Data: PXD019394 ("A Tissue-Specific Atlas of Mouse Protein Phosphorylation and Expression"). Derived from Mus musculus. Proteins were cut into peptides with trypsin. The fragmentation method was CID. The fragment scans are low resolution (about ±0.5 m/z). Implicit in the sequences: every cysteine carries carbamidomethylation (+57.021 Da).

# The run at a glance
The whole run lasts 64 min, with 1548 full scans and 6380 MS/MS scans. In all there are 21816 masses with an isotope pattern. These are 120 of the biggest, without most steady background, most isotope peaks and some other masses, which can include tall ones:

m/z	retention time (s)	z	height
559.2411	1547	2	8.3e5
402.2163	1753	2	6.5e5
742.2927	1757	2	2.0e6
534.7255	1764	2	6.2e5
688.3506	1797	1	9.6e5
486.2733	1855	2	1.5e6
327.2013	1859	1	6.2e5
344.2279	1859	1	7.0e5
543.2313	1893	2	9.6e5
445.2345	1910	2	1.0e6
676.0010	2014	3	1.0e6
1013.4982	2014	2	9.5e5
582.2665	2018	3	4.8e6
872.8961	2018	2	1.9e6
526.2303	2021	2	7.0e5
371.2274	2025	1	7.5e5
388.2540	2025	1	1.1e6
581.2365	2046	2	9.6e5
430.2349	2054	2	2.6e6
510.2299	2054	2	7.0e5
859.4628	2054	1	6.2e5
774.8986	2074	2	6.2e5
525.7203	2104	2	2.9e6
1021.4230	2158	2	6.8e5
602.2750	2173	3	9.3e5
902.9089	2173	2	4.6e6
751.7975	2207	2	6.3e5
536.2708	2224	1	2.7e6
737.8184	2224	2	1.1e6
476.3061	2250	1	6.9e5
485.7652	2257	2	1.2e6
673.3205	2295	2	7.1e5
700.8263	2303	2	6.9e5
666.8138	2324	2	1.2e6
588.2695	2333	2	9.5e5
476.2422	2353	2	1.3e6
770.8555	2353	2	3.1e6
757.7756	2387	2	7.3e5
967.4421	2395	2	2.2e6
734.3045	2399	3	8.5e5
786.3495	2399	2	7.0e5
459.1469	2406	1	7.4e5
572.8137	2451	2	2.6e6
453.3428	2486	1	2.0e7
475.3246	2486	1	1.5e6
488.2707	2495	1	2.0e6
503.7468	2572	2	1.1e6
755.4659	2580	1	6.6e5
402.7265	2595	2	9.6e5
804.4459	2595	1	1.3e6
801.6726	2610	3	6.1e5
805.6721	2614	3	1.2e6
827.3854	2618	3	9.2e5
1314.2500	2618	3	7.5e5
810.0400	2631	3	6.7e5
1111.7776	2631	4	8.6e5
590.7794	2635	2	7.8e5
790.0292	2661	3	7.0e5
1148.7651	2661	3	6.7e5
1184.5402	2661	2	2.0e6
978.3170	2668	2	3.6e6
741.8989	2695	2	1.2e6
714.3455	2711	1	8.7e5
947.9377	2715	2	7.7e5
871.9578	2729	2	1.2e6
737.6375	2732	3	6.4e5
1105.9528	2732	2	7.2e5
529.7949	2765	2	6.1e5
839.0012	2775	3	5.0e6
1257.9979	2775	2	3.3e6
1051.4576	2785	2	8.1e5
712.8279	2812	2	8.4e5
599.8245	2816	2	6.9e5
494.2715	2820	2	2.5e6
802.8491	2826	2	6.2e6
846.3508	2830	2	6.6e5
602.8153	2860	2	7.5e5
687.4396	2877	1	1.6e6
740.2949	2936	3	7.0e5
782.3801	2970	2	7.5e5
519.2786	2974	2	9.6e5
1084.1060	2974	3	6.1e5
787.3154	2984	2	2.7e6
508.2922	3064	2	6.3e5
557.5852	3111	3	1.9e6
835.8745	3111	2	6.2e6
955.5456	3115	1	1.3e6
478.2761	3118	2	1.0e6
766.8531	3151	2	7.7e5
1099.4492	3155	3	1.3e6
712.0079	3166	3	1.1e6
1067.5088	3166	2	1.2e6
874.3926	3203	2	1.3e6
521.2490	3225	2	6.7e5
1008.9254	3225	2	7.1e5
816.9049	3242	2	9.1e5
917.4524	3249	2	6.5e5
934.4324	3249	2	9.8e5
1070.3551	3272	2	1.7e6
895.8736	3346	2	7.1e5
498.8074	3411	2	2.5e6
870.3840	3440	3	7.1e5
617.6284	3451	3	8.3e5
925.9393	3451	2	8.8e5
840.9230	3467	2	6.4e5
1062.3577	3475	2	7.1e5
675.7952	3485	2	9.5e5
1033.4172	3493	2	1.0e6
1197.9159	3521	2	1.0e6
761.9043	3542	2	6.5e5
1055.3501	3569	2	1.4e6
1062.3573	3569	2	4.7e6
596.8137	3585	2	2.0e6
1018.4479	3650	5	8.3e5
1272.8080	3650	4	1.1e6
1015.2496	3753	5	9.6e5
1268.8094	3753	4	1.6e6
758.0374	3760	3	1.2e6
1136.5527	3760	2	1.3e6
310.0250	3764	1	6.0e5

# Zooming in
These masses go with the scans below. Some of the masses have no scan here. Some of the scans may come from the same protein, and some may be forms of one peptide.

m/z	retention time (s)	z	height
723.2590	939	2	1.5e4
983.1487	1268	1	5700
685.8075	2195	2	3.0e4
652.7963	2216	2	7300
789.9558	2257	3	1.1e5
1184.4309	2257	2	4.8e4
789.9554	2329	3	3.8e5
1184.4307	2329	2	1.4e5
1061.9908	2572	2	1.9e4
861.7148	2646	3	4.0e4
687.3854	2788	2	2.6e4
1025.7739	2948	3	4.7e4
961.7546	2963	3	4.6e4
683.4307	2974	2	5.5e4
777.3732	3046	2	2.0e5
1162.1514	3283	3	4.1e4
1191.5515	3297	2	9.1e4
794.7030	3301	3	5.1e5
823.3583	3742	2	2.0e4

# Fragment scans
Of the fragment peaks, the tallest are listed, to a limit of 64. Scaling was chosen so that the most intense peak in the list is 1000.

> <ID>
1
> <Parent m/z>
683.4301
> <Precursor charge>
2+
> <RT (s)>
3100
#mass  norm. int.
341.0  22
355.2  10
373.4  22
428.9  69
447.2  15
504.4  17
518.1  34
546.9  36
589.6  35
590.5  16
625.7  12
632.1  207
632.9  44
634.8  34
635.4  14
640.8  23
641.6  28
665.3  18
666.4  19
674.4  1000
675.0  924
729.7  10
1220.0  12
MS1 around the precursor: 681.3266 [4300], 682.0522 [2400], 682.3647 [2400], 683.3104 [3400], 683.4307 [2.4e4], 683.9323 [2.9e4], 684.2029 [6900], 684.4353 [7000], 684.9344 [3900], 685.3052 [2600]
Matched peaks: nothing assigned
Proposed peptides: unassigned

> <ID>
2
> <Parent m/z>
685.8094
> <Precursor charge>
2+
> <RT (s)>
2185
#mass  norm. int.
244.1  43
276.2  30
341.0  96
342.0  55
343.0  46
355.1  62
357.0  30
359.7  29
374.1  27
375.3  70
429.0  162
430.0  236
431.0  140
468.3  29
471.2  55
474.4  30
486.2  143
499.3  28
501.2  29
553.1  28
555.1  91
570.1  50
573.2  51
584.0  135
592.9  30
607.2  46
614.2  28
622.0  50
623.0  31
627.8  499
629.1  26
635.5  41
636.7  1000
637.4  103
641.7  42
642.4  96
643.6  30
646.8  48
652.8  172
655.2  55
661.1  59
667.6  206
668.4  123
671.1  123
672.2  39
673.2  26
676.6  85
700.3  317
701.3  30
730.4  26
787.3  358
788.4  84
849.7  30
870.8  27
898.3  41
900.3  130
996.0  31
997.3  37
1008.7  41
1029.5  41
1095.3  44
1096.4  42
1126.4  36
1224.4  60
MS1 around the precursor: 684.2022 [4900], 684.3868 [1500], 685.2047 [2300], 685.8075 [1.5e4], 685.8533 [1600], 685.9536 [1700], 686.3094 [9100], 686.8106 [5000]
Matched peaks:
m/z 375.3: y3 +VEK
m/z 474.4: y4 +V
m/z 700.3: y6 +PE
m/z 787.3: y7 +S
m/z 900.3: y8 +L
m/z 1029.5: y9 +E
m/z 642.4: y11^2 +S(ph)S
m/z 584.0: b5
m/z 671.1: b6 +S
m/z 1095.3: b10
m/z 1224.4: b11 +E
m/z 244.1: b3-H3PO4
m/z 486.2: b5-H3PO4
m/z 573.2: b6-H3PO4
m/z 898.3: b9-H3PO4
m/z 997.3: b10-H3PO4
m/z 1126.4: b11-H3PO4
m/z 636.7: p-H3PO4^2
m/z 676.6: p-H2O^2
m/z 672.2: b6 M+1
m/z 701.3: y6 M+1
m/z 788.4: y7 M+1
Proposed peptides:
1. SS(ph)SELSPEVVEK (tentative, 60%)
2. S(ph)SSELSPEVVEK (doubtful, 20%)
3. SSS(ph)ELSPEVVEK (doubtful, 15%)
From: Serine/arginine repetitive matrix protein 2 (Srrm2, Q8BTI8)

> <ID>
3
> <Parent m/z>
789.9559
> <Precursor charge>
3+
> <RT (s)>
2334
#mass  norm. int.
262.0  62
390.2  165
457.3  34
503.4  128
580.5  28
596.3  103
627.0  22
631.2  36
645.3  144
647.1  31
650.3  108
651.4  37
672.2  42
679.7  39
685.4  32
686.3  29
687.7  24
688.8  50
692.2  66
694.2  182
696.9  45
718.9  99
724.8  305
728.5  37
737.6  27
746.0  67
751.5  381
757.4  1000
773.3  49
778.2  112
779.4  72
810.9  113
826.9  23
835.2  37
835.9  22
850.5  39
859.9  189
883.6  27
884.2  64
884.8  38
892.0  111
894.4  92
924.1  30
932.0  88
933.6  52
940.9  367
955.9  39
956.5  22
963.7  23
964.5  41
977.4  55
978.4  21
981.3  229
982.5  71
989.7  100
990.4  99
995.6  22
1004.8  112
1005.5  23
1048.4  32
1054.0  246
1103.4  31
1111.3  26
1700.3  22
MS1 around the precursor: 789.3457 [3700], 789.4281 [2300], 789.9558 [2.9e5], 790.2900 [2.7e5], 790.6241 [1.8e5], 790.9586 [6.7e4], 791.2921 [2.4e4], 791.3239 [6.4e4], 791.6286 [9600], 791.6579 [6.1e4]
Matched peaks:
m/z 262.0: y2 +SR
m/z 390.2: y3 +Q
m/z 503.4: y4 +L
m/z 650.3: y5 +F
m/z 894.4: y7 +DE
m/z 956.5: y16^2
m/z 457.3: b4
m/z 977.4: b8
m/z 694.2: b12^2
m/z 859.9: b15^2 +SDE
m/z 989.7: b17^2 +FL
m/z 773.3: b6-H2O
m/z 1103.4: b10-H3PO4
m/z 645.3: b12-H3PO4^2
m/z 688.8: b13-H3PO4^2
m/z 810.9: b15-H3PO4^2
m/z 884.2: b16-H3PO4^2
m/z 940.9: b17-H3PO4^2
m/z 1048.4: b19-H3PO4^2
m/z 596.3: a5
m/z 1004.8: b18-H3PO4^2 or y17-NH3^2
m/z 1054.0: b18^2 or y18-H2O^2
m/z 757.4: p-H3PO4^3
m/z 651.4: y5 M+1
m/z 978.4: b8 M+1
Proposed peptides:
1. SRVNS(ph)S(ph)GES(ph)GGESDEFLQSR (tentative, 60%)
2. S(ph)RVNS(ph)SGES(ph)GGESDEFLQSR (doubtful, 15%)
3. S(ph)RVNSS(ph)GES(ph)GGESDEFLQSR (doubtful, 15%)
From: Eukaryotic translation initiation factor 5B (Eif5b, Q05D44)

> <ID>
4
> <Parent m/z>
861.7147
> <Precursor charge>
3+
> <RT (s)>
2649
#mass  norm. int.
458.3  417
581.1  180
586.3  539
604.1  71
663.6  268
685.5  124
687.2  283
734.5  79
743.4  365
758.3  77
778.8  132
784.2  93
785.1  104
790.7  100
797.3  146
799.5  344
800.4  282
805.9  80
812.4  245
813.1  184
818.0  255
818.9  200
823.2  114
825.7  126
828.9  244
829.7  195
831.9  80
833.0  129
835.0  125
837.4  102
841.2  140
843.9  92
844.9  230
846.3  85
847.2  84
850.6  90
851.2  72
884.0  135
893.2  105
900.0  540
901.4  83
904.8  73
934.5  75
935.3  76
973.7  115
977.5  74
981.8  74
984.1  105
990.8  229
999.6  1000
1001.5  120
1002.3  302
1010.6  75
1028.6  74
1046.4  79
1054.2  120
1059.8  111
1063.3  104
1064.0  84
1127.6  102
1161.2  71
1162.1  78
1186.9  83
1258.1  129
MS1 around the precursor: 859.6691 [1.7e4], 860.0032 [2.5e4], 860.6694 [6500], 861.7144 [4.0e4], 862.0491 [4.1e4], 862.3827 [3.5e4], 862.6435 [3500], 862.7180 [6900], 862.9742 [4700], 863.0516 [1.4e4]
Matched peaks:
m/z 458.3: y4
m/z 586.3: y5 +Q
m/z 685.5: y6 +V
m/z 799.5: y7 +N
m/z 663.6: y12^2
m/z 743.4: y13^2 +C
m/z 900.0: y16^2 +AQN
m/z 973.7: y17^2 +F
m/z 1002.3: y18^2 +G
m/z 1059.8: y19^2 +D
m/z 999.6: b18^2
m/z 734.5: y13-H2O^2
m/z 687.2: b7-H3PO4
m/z 758.3: b8-H3PO4
m/z 884.0: b16-H2O^2
m/z 581.1: b5 or b11-H3PO4^2
m/z 1063.3: b19^2 or b20-H3PO4^2
Proposed peptides:
1. ANS(ph)LDGFAQNCPQDSVNVQPVSR (confident, 99%)
From: A-kinase anchor protein SPHKAP (Sphkap, Q6NSW3)

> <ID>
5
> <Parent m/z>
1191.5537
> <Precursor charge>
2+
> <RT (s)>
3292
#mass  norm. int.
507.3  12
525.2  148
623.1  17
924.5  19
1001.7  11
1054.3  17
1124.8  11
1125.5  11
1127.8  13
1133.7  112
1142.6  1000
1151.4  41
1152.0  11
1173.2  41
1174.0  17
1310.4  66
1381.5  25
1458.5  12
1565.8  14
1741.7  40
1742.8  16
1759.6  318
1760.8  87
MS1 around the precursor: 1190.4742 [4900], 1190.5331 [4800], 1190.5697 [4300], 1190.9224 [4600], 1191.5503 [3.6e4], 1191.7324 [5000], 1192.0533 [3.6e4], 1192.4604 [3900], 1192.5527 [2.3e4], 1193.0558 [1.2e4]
Matched peaks:
m/z 1310.4: y12
m/z 1381.5: y13 +A
m/z 1759.6: y17
m/z 623.1: b5
m/z 1458.5: b14
m/z 1741.7: y17-H2O
m/z 525.2: b5-H3PO4
m/z 1054.3: b10-H2O
m/z 1151.4: b11-H2O
m/z 1142.6: p-H3PO4^2
m/z 1760.8: y17 M+1
Proposed peptides:
1. (ac)-AGRES(ph)PPPSAPSMAPISFGFTR (fairly confident, 90%)
From: G-patch domain and KOW motifs-containing protein (Gpkow, Q56A08)

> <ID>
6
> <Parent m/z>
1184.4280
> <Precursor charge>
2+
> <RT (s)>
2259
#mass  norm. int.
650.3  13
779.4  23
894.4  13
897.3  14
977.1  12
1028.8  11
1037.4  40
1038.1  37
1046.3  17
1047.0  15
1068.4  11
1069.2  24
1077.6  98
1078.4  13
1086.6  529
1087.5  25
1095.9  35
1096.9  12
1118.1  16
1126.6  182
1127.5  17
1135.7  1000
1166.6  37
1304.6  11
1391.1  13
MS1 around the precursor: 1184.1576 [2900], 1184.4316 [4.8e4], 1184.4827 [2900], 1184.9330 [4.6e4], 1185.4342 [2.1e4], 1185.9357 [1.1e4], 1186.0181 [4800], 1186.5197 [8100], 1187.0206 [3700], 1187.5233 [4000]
Matched peaks:
m/z 650.3: y5
m/z 779.4: y6 +E
m/z 894.4: y7 +D
m/z 897.3: b8
m/z 1046.3: b9-H2O
m/z 1135.7: p-H3PO4^2
Proposed peptides:
1. SRVNS(ph)SGES(ph)GGES(ph)DEFLQSR (doubtful, 10%)
2. S(ph)RVNS(ph)SGES(ph)GGESDEFLQSR (doubtful, 10%)
3. S(ph)RVNSS(ph)GES(ph)GGESDEFLQSR (doubtful, 10%)
4. SRVNSS(ph)GES(ph)GGES(ph)DEFLQSR (doubtful, 10%)
From: Eukaryotic translation initiation factor 5B (Eif5b, Q05D44), if the peptide is right

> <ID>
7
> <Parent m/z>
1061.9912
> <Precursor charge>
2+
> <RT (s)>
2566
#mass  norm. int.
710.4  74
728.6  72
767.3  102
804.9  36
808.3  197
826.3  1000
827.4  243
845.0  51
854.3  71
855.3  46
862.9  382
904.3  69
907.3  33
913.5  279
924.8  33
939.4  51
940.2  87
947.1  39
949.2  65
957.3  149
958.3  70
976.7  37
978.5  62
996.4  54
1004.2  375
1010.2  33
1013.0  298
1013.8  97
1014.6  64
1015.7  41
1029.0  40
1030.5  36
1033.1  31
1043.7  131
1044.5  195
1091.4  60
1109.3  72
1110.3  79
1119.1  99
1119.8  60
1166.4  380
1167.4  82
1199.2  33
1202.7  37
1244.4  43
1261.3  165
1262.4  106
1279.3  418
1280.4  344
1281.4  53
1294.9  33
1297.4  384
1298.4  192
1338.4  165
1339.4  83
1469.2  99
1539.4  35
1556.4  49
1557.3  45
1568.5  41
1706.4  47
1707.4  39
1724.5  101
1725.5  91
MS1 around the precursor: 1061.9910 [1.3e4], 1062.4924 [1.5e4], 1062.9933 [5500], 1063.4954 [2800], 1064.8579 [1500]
Matched peaks:
m/z 826.3: y8
m/z 1109.3: y11 +PSV
m/z 1166.4: y12 +G
m/z 1338.4: y14 +GD
m/z 1469.2: y15 +M
m/z 1556.4: y16 +S
m/z 1724.5: y18 +PA
m/z 862.9: y18^2
m/z 913.5: y19^2 +T
m/z 957.3: b10
m/z 1297.4: b14
m/z 1568.5: b17 +PSS
m/z 808.3: y8-H2O
m/z 907.3: y9-H2O
m/z 1091.4: y11-H2O
m/z 1539.4: y16-NH3
m/z 767.3: b8-H2O
m/z 939.4: b10-H2O
m/z 996.4: b11-H2O
m/z 1013.0: p-H3PO4^2
m/z 958.3: b10 M+1
m/z 1167.4: y12 M+1
m/z 1298.4: b14 M+1
m/z 1339.4: y14 M+1
m/z 1557.3: y16 M+1
m/z 1725.5: y18 M+1
Proposed peptides:
1. LLATPASMGDGPSVPSSSS(ph)PGK (leaning, 70%)
2. LLATPASMGDGPSVPSSS(ph)SPGK (doubtful, 15%)
3. LLATPASMGDGPSVPS(ph)SSSPGK (doubtful, 5%)
4. LLATPASMGDGPSVPSS(ph)SSPGK (doubtful, 5%)
From: Katanin-interacting protein (Katnip, Q8C753)

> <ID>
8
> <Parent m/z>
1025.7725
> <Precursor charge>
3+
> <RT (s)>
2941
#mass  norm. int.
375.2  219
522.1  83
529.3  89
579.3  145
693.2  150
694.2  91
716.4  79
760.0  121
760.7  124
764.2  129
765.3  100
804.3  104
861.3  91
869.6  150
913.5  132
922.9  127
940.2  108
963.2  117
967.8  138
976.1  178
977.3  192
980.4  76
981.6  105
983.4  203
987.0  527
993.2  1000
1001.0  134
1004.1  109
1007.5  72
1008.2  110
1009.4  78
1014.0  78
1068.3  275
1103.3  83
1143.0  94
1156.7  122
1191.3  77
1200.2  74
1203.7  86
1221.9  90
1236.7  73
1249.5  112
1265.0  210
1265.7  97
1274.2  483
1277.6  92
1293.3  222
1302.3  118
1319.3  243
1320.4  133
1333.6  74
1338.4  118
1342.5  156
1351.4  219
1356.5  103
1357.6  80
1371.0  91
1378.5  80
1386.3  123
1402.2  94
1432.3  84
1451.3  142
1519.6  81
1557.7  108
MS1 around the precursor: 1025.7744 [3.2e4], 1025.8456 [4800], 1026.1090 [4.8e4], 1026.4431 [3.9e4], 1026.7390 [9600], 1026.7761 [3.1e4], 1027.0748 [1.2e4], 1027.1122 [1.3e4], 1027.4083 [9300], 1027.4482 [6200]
Matched peaks:
m/z 375.2: y3 +AER
m/z 522.1: y4 +F
m/z 579.3: y5 +G
m/z 693.2: y6 +N
m/z 764.2: y7 +A
m/z 980.4: y9 +SE
m/z 1319.3: y12 +GS(ph)D
m/z 1432.3: y13 +L
m/z 1519.6: y14 +S
m/z 804.3: y15^2 +S
m/z 1068.3: y20^2
m/z 1274.2: y25^2
m/z 529.3: b5
m/z 1356.5: b14
m/z 1156.7: b23^2
m/z 1249.5: b25^2 +AN
m/z 1277.6: b26^2 +G
m/z 1351.4: b27^2 +F
m/z 1451.3: b29^2 +AE
m/z 1236.7: y24-H2O^2
m/z 1143.0: b24-H3PO4^2
m/z 1200.2: b25-H3PO4^2
m/z 1402.2: b29-H3PO4^2
m/z 1302.3: b27-H3PO4^2 or y12-NH3
m/z 1338.4: y26^2 or b14-H2O
m/z 993.2: p-H3PO4^3
m/z 1320.4: y12 M+1
m/z 1357.6: b14 M+1
Proposed peptides:
1. ESLAQGPDAATADELSSLGS(ph)DSEANGFAER (tentative, 55%)
2. ESLAQGPDAATADELSSLGSDS(ph)EANGFAER (doubtful, 20%)
3. ESLAQGPDAATADELSS(ph)LGSDSEANGFAER (doubtful, 10%)
From: TBC1 domain family member 10A (Tbc1d10a, P58802)

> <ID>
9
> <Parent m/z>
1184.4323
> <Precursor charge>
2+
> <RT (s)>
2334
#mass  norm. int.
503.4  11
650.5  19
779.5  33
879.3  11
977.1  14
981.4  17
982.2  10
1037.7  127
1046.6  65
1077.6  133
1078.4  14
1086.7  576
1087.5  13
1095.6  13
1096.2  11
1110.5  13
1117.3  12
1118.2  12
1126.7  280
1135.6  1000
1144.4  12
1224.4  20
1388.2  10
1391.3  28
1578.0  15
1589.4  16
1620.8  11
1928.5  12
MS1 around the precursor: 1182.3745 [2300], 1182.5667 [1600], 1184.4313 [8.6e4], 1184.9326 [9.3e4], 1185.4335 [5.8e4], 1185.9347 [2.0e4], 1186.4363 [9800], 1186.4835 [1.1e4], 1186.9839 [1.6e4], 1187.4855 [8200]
Matched peaks:
m/z 779.5: y6
m/z 1110.5: y9 +ESD
m/z 1391.3: y12 +S(ph)GG
m/z 1589.4: b14
m/z 879.3: b8-H3PO4
m/z 1046.6: b9-H3PO4
m/z 1135.6: p-H3PO4^2
Proposed peptides:
1. S(ph)RVNS(ph)SGES(ph)GGESDEFLQSR (doubtful, 30%)
2. S(ph)RVNSS(ph)GES(ph)GGESDEFLQSR (doubtful, 30%)
3. SRVNS(ph)S(ph)GES(ph)GGESDEFLQSR (doubtful, 25%)
From: Eukaryotic translation initiation factor 5B (Eif5b, Q05D44)

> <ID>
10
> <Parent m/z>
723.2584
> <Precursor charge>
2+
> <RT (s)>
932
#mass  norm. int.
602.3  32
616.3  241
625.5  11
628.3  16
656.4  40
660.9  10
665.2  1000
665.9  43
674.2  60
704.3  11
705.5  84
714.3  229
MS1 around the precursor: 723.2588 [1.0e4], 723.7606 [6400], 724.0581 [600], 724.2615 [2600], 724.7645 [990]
Matched peaks:
m/z 602.3: y9^2
m/z 714.3: p-H2O^2
Proposed peptides:
1. EIS(ph)SS(ph)PTS(ph)KNR (doubtful, 10%)
2. EIS(ph)S(ph)S(ph)PTSKNR (doubtful, 5%)
3. EISS(ph)S(ph)PTS(ph)KNR (doubtful, 5%)
From: Serine/arginine repetitive matrix protein 2 (Srrm2, Q8BTI8), if the peptide is right

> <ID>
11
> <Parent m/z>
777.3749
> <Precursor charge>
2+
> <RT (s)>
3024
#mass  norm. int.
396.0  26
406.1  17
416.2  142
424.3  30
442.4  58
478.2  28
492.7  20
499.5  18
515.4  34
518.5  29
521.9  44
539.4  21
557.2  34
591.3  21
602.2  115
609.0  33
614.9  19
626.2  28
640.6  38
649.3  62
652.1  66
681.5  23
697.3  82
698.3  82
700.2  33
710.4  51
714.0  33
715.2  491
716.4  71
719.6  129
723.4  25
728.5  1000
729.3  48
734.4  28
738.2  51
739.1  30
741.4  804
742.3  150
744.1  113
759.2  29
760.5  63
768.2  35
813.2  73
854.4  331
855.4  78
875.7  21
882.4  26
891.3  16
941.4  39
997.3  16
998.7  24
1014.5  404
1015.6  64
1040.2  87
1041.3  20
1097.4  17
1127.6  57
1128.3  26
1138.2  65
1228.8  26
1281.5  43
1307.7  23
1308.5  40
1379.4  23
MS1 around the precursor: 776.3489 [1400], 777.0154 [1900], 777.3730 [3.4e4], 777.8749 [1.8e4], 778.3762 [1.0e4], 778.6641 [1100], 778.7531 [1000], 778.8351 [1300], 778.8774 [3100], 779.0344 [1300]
Matched peaks:
m/z 416.2: y4
m/z 741.4: y7 +PEV
m/z 854.4: y8 +L
m/z 1014.5: y9 +C
m/z 1127.6: y10 +L
m/z 700.2: b6
m/z 813.2: b7 +L
m/z 1308.5: b12
m/z 1379.4: b13 +A
m/z 626.2: y6-H2O
m/z 723.4: y7-H2O
m/z 649.3: y12-H3PO4^2
m/z 602.2: b6-H3PO4
m/z 715.2: b7-H3PO4
m/z 941.4: b9-H3PO4
m/z 1097.4: b11-H3PO4
m/z 1281.5: b13-H3PO4
m/z 728.5: p-H3PO4^2
m/z 716.4: b7-H3PO4 M+1
m/z 742.3: y7 M+1
m/z 855.4: y8 M+1
m/z 1015.6: y9 M+1
Proposed peptides:
1. SAS(ph)TLCLPEVGLAR (leaning, 80%)
2. S(ph)ASTLCLPEVGLAR (doubtful, 15%)
From: Rhophilin-2 (Rhpn2, Q8BWR8)

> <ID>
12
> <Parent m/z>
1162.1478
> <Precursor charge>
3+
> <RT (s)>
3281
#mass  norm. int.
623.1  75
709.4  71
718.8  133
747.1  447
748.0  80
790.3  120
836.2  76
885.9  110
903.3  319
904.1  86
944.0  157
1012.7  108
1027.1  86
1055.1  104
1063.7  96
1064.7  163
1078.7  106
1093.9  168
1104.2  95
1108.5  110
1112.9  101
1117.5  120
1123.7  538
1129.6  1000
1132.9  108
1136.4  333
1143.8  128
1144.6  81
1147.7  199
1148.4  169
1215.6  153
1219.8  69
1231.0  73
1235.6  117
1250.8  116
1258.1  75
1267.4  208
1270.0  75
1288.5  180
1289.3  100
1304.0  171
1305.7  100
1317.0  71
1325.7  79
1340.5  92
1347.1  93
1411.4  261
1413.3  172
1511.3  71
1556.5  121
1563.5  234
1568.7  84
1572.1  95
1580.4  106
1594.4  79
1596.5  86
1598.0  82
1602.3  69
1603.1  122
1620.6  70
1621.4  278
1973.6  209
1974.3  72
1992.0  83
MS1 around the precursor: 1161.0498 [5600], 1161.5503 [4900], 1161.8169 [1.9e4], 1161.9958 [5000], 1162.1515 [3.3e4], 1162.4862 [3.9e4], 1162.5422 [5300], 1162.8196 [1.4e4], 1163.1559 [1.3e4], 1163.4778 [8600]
Matched peaks:
m/z 623.1: y5
m/z 1267.4: y10
m/z 747.1: y12^2 +PQ
m/z 790.3: y13^2 +S
m/z 903.3: y15^2 +PE
m/z 1215.6: y21^2
m/z 1411.4: y24^2 +YNN
m/z 1340.5: b12
m/z 1992.0: b18
m/z 1063.7: y18-H2O^2
m/z 944.0: b17-H2O^2
m/z 1572.1: b28-H3PO4^2
m/z 1136.4: y9 or y19^2
m/z 1556.5: b27^2 or y27-H3PO4^2
m/z 1129.6: p-H3PO4^3
Proposed peptides:
1. SEGFELYNNSAQNGS(ph)PESPQMPWTEYSEPK at M+1 (tentative, 40%)
2. SEGFELYNNSAQN(deam)GS(ph)PESPQMPWTEYSEPK (doubtful, 20%)
3. S(ph)EGFELYNNSAQNGSPESPQMPWTEYSEPK at M+1 (doubtful, 15%)
4. SEGFELYNNS(ph)AQNGSPESPQMPWTEYSEPK at M+1 (doubtful, 5%)
From: Afadin (Afdn, Q9QZQ1), if the peptide is right

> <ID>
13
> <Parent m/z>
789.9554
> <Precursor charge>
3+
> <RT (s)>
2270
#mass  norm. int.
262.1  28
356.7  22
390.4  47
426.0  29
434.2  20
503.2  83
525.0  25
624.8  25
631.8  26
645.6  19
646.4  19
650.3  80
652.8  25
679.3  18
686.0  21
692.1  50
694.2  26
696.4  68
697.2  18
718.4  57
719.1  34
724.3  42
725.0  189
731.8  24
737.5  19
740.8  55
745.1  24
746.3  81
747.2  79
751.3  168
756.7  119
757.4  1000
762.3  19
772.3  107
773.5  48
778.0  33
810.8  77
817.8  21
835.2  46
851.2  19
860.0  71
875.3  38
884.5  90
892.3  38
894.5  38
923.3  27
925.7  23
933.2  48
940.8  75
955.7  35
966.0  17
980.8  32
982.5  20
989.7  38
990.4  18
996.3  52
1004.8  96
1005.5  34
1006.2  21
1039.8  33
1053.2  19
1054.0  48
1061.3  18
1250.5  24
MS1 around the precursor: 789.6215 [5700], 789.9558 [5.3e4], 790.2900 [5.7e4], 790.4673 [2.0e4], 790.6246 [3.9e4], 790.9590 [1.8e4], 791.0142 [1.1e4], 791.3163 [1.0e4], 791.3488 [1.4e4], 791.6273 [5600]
Matched peaks:
m/z 262.1: y2 +SR
m/z 503.2: y4 +LQ
m/z 650.3: y5 +F
m/z 894.5: y7 +DE
m/z 652.8: y11^2
m/z 696.4: y12^2 +S
m/z 860.0: b15^2
m/z 933.2: b16^2 +F
m/z 746.3: b14-H3PO4^2
m/z 810.8: b15-H3PO4^2
m/z 884.5: b16-H3PO4^2
m/z 940.8: b17-H3PO4^2
m/z 757.4: p-H3PO4^3
Proposed peptides:
1. SRVNS(ph)S(ph)GESGGES(ph)DEFLQSR (doubtful, 25%)
2. S(ph)RVNS(ph)SGESGGES(ph)DEFLQSR (doubtful, 15%)
3. S(ph)RVNSS(ph)GESGGES(ph)DEFLQSR (doubtful, 15%)
4. SRVNS(ph)S(ph)GES(ph)GGESDEFLQSR (doubtful, 10%)
From: Eukaryotic translation initiation factor 5B (Eif5b, Q05D44), if the peptide is right

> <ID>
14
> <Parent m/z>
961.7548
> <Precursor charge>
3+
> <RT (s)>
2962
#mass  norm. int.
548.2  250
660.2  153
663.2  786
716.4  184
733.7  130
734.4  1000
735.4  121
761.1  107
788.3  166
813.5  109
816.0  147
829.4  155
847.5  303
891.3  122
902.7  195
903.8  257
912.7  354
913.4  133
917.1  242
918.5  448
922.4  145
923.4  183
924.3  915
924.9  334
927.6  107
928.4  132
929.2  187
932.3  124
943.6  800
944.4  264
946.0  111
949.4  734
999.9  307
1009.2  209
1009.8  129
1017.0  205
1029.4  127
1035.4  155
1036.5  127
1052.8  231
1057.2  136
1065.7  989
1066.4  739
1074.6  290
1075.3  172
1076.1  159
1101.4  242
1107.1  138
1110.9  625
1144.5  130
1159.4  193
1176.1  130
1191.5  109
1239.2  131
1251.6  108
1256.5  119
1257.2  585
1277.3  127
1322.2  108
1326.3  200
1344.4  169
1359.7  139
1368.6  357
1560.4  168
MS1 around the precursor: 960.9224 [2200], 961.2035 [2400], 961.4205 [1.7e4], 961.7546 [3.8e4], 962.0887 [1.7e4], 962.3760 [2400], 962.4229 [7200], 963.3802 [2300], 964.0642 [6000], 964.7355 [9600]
Matched peaks:
m/z 548.2: y5
m/z 663.2: y6 +D
m/z 734.4: y7 +A
m/z 847.5: y8 +I
m/z 1035.4: y10 +ST
m/z 1251.6: y12 +DT
m/z 813.5: y16^2
m/z 927.6: y18^2 +DL
m/z 1256.5: y23^2
m/z 1029.4: b9
m/z 1144.5: b10 +D
m/z 1344.4: b12 +LS
m/z 716.4: b13^2 +S
m/z 1560.4: b14 +E
m/z 924.3: b17^2 +ADT
m/z 1075.3: b20^2 +STI
m/z 1110.9: b21^2 +A
m/z 1368.6: b26^2
m/z 829.4: y8-H2O
m/z 1359.7: b26-H2O^2
m/z 735.4: y7 M+1
m/z 1036.5: y10 M+1
Proposed peptides:
1. LGSLNFS(ph)TEDLSSEADTSTIADSQDAK at M+1 (tentative, 60%)
2. LGS(ph)LNFSTEDLSSEADTSTIADSQDAK at M+1 (doubtful, 20%)
3. LGSLNFST(ph)EDLSSEADTSTIADSQDAK at M+1 (doubtful, 10%)
From: Protein phosphatase Slingshot homolog 1 (Ssh1, Q76I79)

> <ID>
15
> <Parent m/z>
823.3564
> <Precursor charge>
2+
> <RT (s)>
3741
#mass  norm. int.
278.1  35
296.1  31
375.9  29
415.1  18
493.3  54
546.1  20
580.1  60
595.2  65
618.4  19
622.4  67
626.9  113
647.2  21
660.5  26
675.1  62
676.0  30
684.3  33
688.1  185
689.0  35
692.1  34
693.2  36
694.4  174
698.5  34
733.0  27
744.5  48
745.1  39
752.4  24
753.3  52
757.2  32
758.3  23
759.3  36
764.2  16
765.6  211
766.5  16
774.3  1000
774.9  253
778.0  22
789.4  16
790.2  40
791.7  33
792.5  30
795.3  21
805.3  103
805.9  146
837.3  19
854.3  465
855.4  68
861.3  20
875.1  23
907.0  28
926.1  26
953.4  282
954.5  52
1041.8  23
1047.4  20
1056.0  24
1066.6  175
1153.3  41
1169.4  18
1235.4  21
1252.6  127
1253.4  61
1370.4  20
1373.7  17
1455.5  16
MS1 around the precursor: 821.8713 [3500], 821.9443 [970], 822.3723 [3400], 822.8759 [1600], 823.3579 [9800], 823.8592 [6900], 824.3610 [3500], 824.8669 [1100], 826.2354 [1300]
Matched peaks:
m/z 493.3: y4
m/z 622.4: y5 +E
m/z 753.3: y6 +M
m/z 854.3: y7 +T
m/z 953.4: y8 +V
m/z 1066.6: y9 +L
m/z 1252.6: y10 +W
m/z 626.9: y10^2
m/z 684.3: y11^2 +D
m/z 733.0: y12^2 +P
m/z 580.1: b4
m/z 693.2: b5 +L
m/z 1153.3: b9
m/z 296.1: b3-H3PO4
m/z 595.2: b5-H3PO4
m/z 675.1: b5-H2O
m/z 694.4: b6-H3PO4
m/z 795.3: b7-H3PO4
m/z 1169.4: b10-H3PO4
m/z 1373.7: b12-H3PO4
m/z 774.3: p-H3PO4^2
m/z 676.0: b5-H2O M+1
m/z 855.4: y7 M+1
m/z 954.5: y8 M+1
m/z 1253.4: y10 M+1
Proposed peptides:
1. T(ph)PDWLVTMENGFR (confident, 99%)
From: Protein FAM170A (Fam170a, Q66LM6)

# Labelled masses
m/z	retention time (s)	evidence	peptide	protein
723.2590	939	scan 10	EIS(ph)SS(ph)PTS(ph)KNR (only a guess)	Srrm2, if the peptide is right
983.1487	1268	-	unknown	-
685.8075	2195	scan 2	SS(ph)SELSPEVVEK (site uncertain)	Srrm2
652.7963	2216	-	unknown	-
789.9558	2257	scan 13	SRVNS(ph)S(ph)GESGGES(ph)DEFLQSR (only a guess)	Eif5b, if the peptide is right
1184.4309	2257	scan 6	SRVNS(ph)SGES(ph)GGES(ph)DEFLQSR (only a guess)	Eif5b, if the peptide is right
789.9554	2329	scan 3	SRVNS(ph)S(ph)GES(ph)GGESDEFLQSR (site uncertain)	Eif5b
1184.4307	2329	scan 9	S(ph)RVNS(ph)SGES(ph)GGESDEFLQSR (site uncertain)	Eif5b
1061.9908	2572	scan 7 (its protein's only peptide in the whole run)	LLATPASMGDGPSVPSSSS(ph)PGK (site uncertain)	Katnip (rests on one peptide)
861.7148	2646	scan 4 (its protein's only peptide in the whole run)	ANS(ph)LDGFAQNCPQDSVNVQPVSR	Sphkap (rests on one peptide)
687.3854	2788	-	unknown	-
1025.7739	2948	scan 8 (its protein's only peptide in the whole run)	ESLAQGPDAATADELSSLGS(ph)DSEANGFAER (site uncertain)	Tbc1d10a (rests on one peptide)
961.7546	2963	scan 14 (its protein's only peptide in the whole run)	LGSLNFS(ph)TEDLSSEADTSTIADSQDAK at M+1 (site uncertain)	Ssh1 (rests on one peptide)
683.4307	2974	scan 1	unknown	-
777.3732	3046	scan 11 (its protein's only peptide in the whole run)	SAS(ph)TLCLPEVGLAR (site uncertain)	Rhpn2 (rests on one peptide)
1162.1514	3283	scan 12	SEGFELYNNSAQNGS(ph)PESPQMPWTEYSEPK at M+1 (only a guess)	Afdn, if the peptide is right
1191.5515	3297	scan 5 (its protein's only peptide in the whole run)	(ac)-AGRES(ph)PPPSAPSMAPISFGFTR	Gpkow (rests on one peptide)
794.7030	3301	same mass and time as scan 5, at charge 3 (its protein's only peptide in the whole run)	(ac)-AGRES(ph)PPPSAPSMAPISFGFTR	Gpkow (rests on one peptide)
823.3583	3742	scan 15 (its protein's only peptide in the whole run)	T(ph)PDWLVTMENGFR	Fam170a (rests on one peptide)